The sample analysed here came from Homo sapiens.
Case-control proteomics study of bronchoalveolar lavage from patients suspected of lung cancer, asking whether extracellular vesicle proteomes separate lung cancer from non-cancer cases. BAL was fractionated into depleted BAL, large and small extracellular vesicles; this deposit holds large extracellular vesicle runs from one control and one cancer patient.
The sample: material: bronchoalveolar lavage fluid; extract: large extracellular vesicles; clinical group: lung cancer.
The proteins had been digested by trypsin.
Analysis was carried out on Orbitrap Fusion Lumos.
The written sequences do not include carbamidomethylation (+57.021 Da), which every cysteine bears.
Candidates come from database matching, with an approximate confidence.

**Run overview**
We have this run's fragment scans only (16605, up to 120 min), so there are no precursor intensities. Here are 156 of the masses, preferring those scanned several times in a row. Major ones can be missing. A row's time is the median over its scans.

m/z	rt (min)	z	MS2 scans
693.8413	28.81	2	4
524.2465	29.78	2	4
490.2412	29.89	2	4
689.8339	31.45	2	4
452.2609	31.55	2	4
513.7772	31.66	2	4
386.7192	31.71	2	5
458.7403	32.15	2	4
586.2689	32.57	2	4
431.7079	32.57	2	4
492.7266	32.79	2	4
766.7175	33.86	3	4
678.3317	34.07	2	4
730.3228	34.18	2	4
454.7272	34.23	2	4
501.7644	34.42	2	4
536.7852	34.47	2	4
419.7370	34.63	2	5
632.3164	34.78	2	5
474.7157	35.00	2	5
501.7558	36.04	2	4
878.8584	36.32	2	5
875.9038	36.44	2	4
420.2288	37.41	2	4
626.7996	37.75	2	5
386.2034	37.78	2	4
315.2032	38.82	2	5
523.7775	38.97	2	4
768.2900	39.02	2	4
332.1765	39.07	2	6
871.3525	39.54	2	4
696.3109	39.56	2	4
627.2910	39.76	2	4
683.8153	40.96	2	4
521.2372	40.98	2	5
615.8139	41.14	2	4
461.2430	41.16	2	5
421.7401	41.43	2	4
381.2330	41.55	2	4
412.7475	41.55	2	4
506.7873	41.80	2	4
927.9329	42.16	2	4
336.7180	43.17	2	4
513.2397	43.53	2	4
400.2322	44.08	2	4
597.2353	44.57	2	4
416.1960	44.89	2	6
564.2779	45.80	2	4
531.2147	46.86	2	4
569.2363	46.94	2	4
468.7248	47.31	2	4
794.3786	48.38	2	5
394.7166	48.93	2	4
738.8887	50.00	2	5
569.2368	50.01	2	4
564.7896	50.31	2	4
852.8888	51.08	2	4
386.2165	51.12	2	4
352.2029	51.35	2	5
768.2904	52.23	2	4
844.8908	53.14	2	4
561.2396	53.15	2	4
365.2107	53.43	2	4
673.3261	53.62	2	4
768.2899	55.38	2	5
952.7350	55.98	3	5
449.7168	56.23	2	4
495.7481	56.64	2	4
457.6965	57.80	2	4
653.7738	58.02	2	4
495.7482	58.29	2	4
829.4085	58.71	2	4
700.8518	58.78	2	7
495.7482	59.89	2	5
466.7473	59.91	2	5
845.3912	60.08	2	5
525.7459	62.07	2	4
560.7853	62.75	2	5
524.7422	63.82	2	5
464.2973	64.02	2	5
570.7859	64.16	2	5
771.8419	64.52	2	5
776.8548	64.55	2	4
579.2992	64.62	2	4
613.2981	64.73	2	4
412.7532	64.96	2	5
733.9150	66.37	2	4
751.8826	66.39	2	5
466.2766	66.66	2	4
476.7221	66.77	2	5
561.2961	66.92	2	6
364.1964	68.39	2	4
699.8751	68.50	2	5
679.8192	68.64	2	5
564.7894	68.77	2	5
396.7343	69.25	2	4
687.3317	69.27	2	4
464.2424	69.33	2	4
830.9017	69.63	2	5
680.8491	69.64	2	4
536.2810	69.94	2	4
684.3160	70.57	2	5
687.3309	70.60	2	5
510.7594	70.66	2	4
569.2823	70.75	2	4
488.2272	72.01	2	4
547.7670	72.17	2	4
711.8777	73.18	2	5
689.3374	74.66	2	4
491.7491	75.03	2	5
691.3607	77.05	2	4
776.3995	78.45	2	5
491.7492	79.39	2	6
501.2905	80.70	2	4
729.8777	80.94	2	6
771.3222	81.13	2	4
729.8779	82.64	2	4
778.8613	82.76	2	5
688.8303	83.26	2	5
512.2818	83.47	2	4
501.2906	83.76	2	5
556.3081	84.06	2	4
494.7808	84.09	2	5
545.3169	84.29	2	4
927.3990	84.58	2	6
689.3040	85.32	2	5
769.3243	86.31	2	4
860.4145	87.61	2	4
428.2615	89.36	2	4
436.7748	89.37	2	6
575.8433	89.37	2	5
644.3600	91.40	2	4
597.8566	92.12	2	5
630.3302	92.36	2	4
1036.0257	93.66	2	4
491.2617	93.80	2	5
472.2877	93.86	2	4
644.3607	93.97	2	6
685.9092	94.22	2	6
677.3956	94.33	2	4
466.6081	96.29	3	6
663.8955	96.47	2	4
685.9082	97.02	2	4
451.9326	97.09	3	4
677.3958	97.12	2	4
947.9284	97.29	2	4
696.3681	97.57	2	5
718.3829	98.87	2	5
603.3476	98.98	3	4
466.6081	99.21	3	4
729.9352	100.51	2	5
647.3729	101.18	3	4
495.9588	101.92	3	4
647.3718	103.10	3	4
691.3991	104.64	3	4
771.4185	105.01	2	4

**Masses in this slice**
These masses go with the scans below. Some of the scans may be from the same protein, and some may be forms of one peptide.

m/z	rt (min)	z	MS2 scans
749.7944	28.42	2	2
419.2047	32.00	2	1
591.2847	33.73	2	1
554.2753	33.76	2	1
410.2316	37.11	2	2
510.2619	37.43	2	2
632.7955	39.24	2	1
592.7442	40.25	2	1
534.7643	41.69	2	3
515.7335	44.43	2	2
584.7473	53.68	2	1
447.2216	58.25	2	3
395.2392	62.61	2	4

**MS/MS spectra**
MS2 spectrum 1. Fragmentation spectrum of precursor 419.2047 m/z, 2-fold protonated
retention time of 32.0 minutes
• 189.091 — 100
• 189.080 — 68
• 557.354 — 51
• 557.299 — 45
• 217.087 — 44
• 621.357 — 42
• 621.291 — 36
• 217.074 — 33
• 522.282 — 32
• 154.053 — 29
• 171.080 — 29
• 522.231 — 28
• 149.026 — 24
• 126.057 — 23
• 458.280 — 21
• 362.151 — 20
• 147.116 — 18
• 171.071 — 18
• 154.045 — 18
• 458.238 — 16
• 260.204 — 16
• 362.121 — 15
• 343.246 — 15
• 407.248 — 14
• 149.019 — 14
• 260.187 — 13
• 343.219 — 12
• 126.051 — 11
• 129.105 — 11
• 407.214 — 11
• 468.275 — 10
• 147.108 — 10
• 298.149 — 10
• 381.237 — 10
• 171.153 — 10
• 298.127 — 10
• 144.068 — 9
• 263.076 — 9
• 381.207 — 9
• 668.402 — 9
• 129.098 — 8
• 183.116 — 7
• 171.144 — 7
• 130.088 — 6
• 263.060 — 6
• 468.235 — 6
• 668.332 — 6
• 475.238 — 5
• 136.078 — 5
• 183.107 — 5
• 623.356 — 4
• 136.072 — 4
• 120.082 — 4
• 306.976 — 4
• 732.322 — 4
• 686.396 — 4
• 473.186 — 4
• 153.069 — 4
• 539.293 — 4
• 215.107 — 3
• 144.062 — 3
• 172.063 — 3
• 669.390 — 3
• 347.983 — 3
Interpretation: SEVDM(+15.99)LK - favoured, 70%
Source protein: Annexin A2 (ANXA2, P07355) (or a close relative), if the peptide is right
Peak labels: y1-H2O 129.11 | y1-NH3 130.09 | y1 147.12 | a2 189.09 | b2 217.09 | y2 260.20 | b3-H2O 298.15 | y3 407.25

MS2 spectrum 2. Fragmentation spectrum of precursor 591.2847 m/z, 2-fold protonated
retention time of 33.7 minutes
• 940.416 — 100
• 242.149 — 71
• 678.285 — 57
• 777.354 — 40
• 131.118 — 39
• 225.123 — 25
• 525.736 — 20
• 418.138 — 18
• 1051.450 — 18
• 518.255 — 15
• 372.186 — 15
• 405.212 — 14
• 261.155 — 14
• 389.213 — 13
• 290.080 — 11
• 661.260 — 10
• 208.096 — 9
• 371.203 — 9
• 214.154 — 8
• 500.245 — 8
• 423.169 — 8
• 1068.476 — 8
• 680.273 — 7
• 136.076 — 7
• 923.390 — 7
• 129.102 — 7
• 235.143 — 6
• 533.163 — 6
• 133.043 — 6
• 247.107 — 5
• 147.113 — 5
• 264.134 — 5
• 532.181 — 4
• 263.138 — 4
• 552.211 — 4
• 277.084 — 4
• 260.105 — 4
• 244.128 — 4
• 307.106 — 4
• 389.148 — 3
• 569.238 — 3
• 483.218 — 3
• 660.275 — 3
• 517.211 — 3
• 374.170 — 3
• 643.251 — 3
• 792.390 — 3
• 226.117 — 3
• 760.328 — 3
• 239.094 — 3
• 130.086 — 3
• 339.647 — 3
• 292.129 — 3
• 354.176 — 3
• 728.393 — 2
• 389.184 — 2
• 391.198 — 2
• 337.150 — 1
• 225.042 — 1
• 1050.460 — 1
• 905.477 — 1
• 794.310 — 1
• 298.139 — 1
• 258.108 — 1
Interpretation: IQYVCEQNK - secure, 99%
Source protein: Guanine nucleotide-binding protein subunit alpha-14 (GNA14, O95837)
Peak labels: y1-H2O 129.10 | y1-NH3 130.09 | immonium C(cam) 133.04 | immonium Y 136.08 | y1 147.11 | a2 214.15 | b2-NH3 225.12 | YV-CO internal 235.14 | b2 242.15 | y2-NH3 244.13 | EQ internal 258.11 | VC internal 260.11 | y2 261.16 | YV internal 263.14 | QY-CO internal 264.13 | CE internal 290.08 | QY internal 292.13 | y5^2 339.65 | y3-H2O 371.20 | y3-NH3 372.19 | VCE internal 389.15 | y6^2 389.18 | y3 389.21 | QYV internal 391.20 | b3 405.21 | CEQ internal 418.14 | YVC internal 423.17 | y4-H2O 500.25 | VCEQ internal 517.21 | y4 518.26 | y8-H2O^2 525.74 | CEQN internal 532.18 | YVCE internal 552.21 | y5-H2O 660.28 | y5-NH3 661.26 | y5 678.29 | y6-NH3 760.33 | y6 777.35 | y7-NH3 923.39 | y7 940.42 | y8-H2O 1050.46 | y8-NH3 1051.45 | y8 1068.48

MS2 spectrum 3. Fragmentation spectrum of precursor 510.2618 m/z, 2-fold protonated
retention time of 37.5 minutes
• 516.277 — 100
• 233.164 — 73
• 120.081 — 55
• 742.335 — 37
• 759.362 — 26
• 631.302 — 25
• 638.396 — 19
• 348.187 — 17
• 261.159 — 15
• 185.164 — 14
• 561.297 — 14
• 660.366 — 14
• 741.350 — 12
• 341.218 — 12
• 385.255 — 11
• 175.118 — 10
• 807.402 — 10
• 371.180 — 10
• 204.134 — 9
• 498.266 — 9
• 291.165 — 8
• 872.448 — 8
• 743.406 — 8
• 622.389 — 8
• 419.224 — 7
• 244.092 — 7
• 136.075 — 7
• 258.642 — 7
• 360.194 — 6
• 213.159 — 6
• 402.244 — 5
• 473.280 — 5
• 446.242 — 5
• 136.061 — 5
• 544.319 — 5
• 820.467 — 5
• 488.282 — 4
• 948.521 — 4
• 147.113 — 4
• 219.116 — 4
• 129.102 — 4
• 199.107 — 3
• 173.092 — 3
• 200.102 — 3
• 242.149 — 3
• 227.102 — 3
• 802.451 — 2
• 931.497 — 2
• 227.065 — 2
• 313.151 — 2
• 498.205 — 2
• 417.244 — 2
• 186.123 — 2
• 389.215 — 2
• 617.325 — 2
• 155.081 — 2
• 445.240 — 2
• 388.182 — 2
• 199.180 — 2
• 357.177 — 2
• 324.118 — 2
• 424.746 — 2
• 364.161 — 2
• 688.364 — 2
Interpretation: FLQDPAGSGK - secure, 99%
Source protein: Cadherin-related family member 3 (CDHR3, Q6ZTQ4)
Peak labels: immonium F 120.08 | y1-H2O 129.10 | y1 147.11 | y2-H2O 186.12 | y2 204.13 | a2 233.16 | LQ internal 242.15 | QD internal 244.09 | y6^2 258.64 | b2 261.16 | y3 291.17 | PAGS internal 313.15 | y4 348.19 | LQD internal 357.18 | y8-H2O^2 371.18 | b3 389.22 | y5 419.22 | y6-H2O 498.27 | y6 516.28 | y7 631.30 | y8-H2O 741.35 | y8-NH3 742.34 | y8 759.36 | y9 872.45

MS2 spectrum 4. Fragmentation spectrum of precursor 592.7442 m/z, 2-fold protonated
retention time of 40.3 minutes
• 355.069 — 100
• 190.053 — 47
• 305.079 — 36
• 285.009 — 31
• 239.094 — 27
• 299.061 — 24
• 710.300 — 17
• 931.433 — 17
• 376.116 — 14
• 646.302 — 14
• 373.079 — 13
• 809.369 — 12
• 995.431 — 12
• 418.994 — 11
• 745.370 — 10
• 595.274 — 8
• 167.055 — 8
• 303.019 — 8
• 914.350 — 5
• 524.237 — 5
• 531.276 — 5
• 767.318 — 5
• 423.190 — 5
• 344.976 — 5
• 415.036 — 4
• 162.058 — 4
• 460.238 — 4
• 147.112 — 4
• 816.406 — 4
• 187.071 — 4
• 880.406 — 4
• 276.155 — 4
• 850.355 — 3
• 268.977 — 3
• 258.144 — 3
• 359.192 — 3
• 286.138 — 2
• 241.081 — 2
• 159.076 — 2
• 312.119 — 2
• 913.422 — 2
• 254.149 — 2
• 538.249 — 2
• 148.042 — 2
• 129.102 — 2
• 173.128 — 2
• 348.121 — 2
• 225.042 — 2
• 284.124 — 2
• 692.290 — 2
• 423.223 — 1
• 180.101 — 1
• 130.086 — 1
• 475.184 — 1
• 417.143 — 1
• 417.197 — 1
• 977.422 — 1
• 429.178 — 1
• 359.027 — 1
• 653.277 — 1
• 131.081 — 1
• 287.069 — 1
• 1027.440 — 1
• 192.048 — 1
Interpretation: (+42.01)-M(+15.99)DAVDATM(+15.99)EK - secure, 99%
Source protein: Calcyphosin (CAPS, Q13938)
Peak labels: y1-H2O 129.10 | y1-NH3 130.09 | y1 147.11 | a1 162.06 | b1 190.05 | b2-CH4SO 241.08 | y2-H2O 258.14 | y2 276.16 | DAV internal 286.14 | b2-H2O 287.07 | b2 305.08 | b3-CH4SO 312.12 | a3 348.12 | y3-CH4SO 359.19 | b3 376.12 | y3 423.19 | y4-CH4SO 460.24 | b4 475.18 | y4 524.24 | y5-CH4SO 531.28 | y5 595.27 | y6-CH4SO 646.30 | y6-H2O 692.29 | y6 710.30 | y7-CH4SO 745.37 | y7 809.37 | y8-CH4SO 816.41 | y8 880.41 | y9-CH4SO 931.43 | y9-H2O 977.42 | y9 995.43

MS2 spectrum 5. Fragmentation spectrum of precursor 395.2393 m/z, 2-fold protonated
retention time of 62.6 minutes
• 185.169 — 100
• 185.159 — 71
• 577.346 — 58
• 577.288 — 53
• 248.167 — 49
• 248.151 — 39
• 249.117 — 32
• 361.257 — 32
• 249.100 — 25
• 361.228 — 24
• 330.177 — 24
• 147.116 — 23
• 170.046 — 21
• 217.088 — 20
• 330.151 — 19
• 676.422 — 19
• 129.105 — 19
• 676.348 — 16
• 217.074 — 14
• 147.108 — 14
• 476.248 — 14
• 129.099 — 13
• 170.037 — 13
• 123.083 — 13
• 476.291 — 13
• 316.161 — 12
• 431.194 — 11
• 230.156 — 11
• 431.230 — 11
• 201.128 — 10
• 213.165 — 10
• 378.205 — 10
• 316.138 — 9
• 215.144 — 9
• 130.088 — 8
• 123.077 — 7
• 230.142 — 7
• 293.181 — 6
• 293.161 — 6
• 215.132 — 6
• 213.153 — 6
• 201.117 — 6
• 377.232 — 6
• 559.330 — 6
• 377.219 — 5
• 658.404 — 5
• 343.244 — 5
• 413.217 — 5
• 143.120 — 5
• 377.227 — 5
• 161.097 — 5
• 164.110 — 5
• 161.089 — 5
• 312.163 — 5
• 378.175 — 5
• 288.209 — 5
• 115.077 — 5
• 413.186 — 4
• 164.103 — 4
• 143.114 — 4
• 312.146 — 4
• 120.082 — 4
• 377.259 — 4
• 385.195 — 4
Interpretation: LVTDLTK - favoured, 75%
Source protein: Albumin (ALB, P02768), if the peptide is right
Peak labels: y1-H2O 129.11 | y1-NH3 130.09 | y1 147.12 | a2 185.17 | b2 213.17 | y2-H2O 230.16 | y2 248.17 | y6-NH3^2 330.18 | y3-H2O 343.24 | y3 361.26 | y5-H2O 559.33

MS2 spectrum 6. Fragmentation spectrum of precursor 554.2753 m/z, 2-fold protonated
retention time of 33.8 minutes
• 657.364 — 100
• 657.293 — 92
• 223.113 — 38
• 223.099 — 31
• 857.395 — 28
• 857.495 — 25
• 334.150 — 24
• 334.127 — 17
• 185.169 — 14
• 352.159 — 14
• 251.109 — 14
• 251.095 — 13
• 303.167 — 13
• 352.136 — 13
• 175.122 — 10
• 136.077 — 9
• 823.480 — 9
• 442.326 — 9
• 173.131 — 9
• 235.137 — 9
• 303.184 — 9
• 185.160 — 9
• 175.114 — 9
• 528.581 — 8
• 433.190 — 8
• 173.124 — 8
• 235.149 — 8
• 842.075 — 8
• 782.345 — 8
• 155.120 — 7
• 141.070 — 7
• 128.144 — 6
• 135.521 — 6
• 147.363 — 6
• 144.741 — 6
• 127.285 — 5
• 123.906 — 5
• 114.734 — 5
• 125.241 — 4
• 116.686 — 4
Interpretation: SYTVPQEQR - secure, 99%
Source protein: Transmembrane protein 184A (TMEM184A, Q6ZMB5)
Peak labels: immonium Y 136.08 | y1 175.12 | a2 223.11 | b2 251.11 | y2 303.18 | b3-H2O 334.15 | b3 352.16

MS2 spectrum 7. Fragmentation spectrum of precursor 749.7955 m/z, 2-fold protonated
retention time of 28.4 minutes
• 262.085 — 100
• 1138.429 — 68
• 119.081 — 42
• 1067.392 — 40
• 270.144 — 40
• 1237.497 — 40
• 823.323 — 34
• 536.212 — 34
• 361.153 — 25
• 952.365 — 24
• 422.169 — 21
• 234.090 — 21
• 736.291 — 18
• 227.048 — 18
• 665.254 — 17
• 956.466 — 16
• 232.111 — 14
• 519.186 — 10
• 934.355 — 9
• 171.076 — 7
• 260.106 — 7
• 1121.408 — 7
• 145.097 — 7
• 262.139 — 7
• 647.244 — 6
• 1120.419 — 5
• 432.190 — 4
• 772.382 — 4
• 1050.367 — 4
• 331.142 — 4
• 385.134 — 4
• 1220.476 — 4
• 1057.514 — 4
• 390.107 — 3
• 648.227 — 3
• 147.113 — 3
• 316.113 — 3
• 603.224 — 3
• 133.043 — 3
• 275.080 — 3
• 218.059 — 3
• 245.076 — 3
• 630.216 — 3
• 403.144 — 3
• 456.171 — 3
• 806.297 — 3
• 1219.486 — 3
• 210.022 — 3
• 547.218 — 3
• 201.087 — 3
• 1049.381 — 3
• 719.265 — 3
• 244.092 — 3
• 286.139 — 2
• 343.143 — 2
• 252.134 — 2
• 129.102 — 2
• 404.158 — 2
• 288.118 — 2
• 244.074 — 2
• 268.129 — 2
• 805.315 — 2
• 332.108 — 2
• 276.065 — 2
Interpretation: TCVADESAENCDK - secure, 99%
Source protein: Albumin (ALB, P02768)
Peak labels: y1-H2O 129.10 | immonium C(cam) 133.04 | y1 147.11 | AE internal 201.09 | CV-CO internal 232.11 | a2 234.09 | b2-H2O 244.07 | EN internal 244.09 | DE internal 245.08 | CV internal 260.11 | b2 262.09 | y2 262.14 | NC internal 275.08 | CD internal 276.07 | VAD internal 286.14 | ESA internal 288.12 | ADE internal 316.11 | CVA internal 331.14 | DES internal 332.11 | b3-H2O 343.14 | b3 361.15 | NCD internal 390.11 | ADES internal 403.14 | y3-H2O 404.16 | y3 422.17 | b4 432.19 | y4-NH3 519.19 | y4 536.21 | b5 547.22 | y5-H2O 647.24 | y5-NH3 648.23 | y5 665.25 | y6-NH3 719.27 | y6 736.29 | y7-H2O 805.32 | y7-NH3 806.30 | y7 823.32 | y8-H2O 934.36 | y8 952.37 | y9-H2O 1049.38 | y9-NH3 1050.37 | y9 1067.39 | y10-H2O 1120.42 | y10-NH3 1121.41 | y10 1138.43 | y11-H2O 1219.49 | y11-NH3 1220.48 | y11 1237.50

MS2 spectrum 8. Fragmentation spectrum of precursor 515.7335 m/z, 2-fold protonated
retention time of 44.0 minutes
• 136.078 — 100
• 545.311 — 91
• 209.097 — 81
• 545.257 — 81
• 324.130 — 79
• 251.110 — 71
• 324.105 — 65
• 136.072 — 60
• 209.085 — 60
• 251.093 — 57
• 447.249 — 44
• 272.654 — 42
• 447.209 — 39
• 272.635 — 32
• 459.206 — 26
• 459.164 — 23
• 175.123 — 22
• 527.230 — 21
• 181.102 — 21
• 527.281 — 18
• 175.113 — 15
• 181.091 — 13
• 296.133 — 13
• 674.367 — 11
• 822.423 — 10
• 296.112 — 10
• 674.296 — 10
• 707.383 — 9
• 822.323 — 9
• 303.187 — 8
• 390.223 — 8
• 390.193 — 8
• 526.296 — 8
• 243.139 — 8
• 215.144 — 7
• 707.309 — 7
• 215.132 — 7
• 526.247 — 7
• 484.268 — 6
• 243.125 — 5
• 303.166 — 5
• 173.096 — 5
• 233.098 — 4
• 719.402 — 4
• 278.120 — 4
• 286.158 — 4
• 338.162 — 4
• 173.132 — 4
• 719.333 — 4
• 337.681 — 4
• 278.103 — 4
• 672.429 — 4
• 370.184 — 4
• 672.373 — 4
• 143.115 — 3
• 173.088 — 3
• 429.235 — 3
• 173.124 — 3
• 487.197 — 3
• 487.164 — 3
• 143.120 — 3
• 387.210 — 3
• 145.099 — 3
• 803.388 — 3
Interpretation: (-17.03)-QPDYPGSQR - secure, 99%
Source protein: Transmembrane channel-like protein 5 (TMC5, Q6UXY8)
Peak labels: immonium Y 136.08 | y1 175.12 | a2 181.10 | b2 209.10 | y5^2 272.65 | y2-NH3 286.16 | a3 296.13 | y2 303.19 | b3 324.13 | PGSQ internal 370.18 | y3 390.22 | y4-H2O 429.24 | y4 447.25 | a4 459.21 | b4 487.20 | y5-H2O 526.30 | y5-NH3 527.28

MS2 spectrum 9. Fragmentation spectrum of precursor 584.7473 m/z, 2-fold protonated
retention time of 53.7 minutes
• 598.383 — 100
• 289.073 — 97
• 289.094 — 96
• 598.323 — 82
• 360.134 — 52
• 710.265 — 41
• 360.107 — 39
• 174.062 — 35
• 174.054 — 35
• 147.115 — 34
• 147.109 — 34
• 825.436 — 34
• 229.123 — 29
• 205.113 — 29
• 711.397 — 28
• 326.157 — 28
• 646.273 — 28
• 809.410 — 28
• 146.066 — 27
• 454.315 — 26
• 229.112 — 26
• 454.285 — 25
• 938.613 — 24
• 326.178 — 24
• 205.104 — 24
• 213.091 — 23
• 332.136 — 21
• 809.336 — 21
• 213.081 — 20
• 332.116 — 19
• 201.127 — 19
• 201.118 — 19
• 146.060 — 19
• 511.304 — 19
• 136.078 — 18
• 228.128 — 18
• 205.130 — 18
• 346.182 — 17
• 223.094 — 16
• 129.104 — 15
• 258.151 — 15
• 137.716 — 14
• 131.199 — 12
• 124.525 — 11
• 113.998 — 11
Against scan 4, the neutral mass is about 15.99 Da lighter. The peaks in common include that scan's y1. Shifted by that mass: that scan's b1 to 174.06, b2 to 289.09.
Interpretation: (+42.01)-MDAVDATM(+15.99)EK - probable, 90%
Source protein: Calcyphosin (CAPS, Q13938)
Peak labels: y1-H2O 129.10 | a1 146.07 | y1 147.12 | b1 174.06 | y2-H2O 258.15 | b2 289.09 | a3 332.14 | b3 360.13

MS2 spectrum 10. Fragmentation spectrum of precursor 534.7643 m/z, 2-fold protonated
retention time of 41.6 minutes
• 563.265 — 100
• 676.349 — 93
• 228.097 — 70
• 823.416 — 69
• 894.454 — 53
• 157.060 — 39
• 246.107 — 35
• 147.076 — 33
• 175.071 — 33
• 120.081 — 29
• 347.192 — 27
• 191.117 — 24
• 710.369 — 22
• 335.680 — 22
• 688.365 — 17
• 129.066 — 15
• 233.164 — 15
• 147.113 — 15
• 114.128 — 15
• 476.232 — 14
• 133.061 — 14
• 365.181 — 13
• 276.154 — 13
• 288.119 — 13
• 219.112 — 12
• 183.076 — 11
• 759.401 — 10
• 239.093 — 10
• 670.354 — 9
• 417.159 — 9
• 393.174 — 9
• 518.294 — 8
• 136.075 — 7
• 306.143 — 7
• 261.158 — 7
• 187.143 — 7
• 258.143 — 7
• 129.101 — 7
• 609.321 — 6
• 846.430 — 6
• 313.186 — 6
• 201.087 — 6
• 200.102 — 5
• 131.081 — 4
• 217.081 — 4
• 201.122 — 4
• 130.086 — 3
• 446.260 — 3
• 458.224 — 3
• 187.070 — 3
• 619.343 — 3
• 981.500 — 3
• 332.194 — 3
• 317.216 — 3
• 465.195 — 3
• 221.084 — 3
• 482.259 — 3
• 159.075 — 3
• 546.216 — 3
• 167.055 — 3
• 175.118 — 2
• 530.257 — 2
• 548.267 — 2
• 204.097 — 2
Interpretation: SSAFISEAEK - secure, 99%
Source protein: Fer-1-like protein 6 (FER1L6, Q2WGJ9)
Peak labels: immonium F 120.08 | y1-H2O 129.10 | y1-NH3 130.09 | SA-CO internal 131.08 | a2 147.08 | y1 147.11 | b2-H2O 157.06 | SA internal 159.08 | b2 175.07 | EA-H2O internal 183.08 | AF-CO internal 191.12 | EA internal 201.09 | IS internal 201.12 | SE internal 217.08 | AF internal 219.11 | b3-H2O 228.10 | FI-CO internal 233.16 | b3 246.11 | y2-H2O 258.14 | FI internal 261.16 | y2 276.15 | SEA internal 288.12 | SAF internal 306.14 | AFI internal 332.19 | y3 347.19 | a4 365.18 | b4 393.17 | SEAE internal 417.16 | y4-H2O 458.22 | y4 476.23 | y5 563.27 | y6 676.35 | y7 823.42 | y8 894.45
Probably mixed in: SGTLTYEAVK/2 at m/z 534.78, with y3 317.22 | y4 446.26 | y5 609.32 | y6 710.37

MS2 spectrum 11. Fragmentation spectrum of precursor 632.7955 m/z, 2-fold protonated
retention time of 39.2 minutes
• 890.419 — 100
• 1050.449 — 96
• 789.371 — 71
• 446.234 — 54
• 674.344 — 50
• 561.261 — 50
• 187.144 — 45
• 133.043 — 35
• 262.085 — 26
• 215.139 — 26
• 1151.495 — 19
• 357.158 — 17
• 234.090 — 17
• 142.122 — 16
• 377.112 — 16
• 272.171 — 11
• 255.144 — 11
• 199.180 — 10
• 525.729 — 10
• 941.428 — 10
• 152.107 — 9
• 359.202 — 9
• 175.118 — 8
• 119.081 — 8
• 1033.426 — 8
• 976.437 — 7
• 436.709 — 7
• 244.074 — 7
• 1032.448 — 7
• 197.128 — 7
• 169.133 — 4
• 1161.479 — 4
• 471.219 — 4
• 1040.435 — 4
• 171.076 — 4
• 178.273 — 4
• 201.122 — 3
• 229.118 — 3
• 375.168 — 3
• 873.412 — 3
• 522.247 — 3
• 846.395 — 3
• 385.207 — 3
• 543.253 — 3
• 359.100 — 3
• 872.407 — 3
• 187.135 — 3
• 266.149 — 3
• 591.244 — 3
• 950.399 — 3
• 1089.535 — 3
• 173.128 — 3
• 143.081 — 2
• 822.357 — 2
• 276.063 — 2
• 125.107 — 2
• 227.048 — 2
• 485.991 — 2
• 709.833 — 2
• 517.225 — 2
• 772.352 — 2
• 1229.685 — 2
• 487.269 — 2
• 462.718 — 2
Interpretation: LTCTDLDSSPR - secure, 99%
Source protein: Cadherin-related family member 3 (CDHR3, Q6ZTQ4)
Peak labels: immonium C(cam) 133.04 | y1 175.12 | a2 187.14 | b2-H2O 197.13 | DL-CO internal 201.12 | b2 215.14 | DL internal 229.12 | TC-CO internal 234.09 | TC-H2O internal 244.07 | y2-NH3 255.14 | TC internal 262.09 | y2 272.17 | b3-H2O 357.16 | CTD-H2O internal 359.10 | y3 359.20 | b3 375.17 | CTD internal 377.11 | y8-H2O^2 436.71 | y4 446.23 | y9^2 525.73 | y5-H2O 543.25 | y5 561.26 | b5 591.24 | y6 674.34 | y7-NH3 772.35 | y7 789.37 | y8-H2O 872.41 | y8 890.42 | y9-H2O 1032.45 | y9-NH3 1033.43 | y9 1050.45 | y10 1151.50

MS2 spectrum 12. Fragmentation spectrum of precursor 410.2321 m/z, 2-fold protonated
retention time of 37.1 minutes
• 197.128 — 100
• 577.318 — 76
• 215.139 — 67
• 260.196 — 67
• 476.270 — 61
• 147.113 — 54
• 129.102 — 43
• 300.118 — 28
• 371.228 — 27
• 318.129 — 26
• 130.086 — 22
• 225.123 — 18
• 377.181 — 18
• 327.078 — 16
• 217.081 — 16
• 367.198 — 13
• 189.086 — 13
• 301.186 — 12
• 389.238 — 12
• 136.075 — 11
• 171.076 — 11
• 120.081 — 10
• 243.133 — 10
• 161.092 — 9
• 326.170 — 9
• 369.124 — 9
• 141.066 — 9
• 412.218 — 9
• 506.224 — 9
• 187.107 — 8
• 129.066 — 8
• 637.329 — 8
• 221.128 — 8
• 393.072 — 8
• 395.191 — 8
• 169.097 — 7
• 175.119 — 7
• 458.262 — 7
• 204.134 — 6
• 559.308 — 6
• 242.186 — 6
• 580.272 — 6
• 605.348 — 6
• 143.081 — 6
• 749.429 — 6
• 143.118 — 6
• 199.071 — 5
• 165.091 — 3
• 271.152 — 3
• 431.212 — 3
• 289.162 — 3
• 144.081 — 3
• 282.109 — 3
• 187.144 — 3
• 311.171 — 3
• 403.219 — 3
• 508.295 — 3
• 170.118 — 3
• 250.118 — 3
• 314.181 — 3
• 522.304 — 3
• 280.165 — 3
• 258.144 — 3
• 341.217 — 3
Interpretation: VPFSELK - probable, 85%
Peak labels: immonium F 120.08 | y1-H2O 129.10 | y1-NH3 130.09 | y1 147.11 | b2 197.13 | y2-H2O 242.19 | y2 260.20 | y3-H2O 371.23 | y3 389.24 | y4-H2O 458.26 | y4 476.27

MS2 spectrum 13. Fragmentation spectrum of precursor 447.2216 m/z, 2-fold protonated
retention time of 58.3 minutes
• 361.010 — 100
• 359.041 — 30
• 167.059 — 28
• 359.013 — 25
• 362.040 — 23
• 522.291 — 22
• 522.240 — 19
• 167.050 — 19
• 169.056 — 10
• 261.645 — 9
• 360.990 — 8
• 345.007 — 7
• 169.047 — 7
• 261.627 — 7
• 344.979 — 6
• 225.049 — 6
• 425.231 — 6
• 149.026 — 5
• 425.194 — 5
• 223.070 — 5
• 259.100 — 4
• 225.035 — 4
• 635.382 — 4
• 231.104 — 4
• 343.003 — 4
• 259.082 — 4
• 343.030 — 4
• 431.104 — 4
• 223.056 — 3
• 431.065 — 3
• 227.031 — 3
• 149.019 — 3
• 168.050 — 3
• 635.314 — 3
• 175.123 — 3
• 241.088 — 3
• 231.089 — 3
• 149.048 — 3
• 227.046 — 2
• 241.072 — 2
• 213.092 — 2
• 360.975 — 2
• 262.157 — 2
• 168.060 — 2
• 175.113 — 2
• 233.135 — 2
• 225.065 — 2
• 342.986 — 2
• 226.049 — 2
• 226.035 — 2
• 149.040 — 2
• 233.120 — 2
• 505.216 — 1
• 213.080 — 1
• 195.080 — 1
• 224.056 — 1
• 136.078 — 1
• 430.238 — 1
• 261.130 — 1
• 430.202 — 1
Interpretation: EELPYSR - favoured, 75%
Source protein: Mucin-5B (MUC5B, Q9HC84), if the peptide is right
Peak labels: immonium Y 136.08 | y1 175.12 | a2 231.10 | b2-H2O 241.09 | b2 259.10 | y4^2 261.65 | y2 262.16

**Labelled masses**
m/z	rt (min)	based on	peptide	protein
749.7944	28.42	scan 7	TCVADESAENCDK	ALB
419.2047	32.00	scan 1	SEVDM(+15.99)LK (uncertain)	ANXA2 (or a close relative), if the peptide is right
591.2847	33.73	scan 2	IQYVCEQNK	GNA14
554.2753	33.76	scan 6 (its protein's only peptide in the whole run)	SYTVPQEQR	TMEM184A (rests on one peptide)
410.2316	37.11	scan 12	VPFSELK	-
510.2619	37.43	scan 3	FLQDPAGSGK	CDHR3
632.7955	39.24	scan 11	LTCTDLDSSPR	CDHR3
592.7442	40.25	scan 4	(+42.01)-M(+15.99)DAVDATM(+15.99)EK	CAPS
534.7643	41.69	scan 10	SSAFISEAEK	FER1L6
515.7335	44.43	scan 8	(-17.03)-QPDYPGSQR	TMC5
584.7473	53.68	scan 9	(+42.01)-MDAVDATM(+15.99)EK	CAPS
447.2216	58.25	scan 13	EELPYSR (uncertain)	MUC5B, if the peptide is right
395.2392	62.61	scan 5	LVTDLTK (uncertain)	ALB, if the peptide is right

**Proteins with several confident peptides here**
- Scans 3 and 11: 2 peptides of Cadherin-related family member 3 (CDHR3, Q6ZTQ4). These scans cover residues 397-406 and 590-600 of its 885 residues.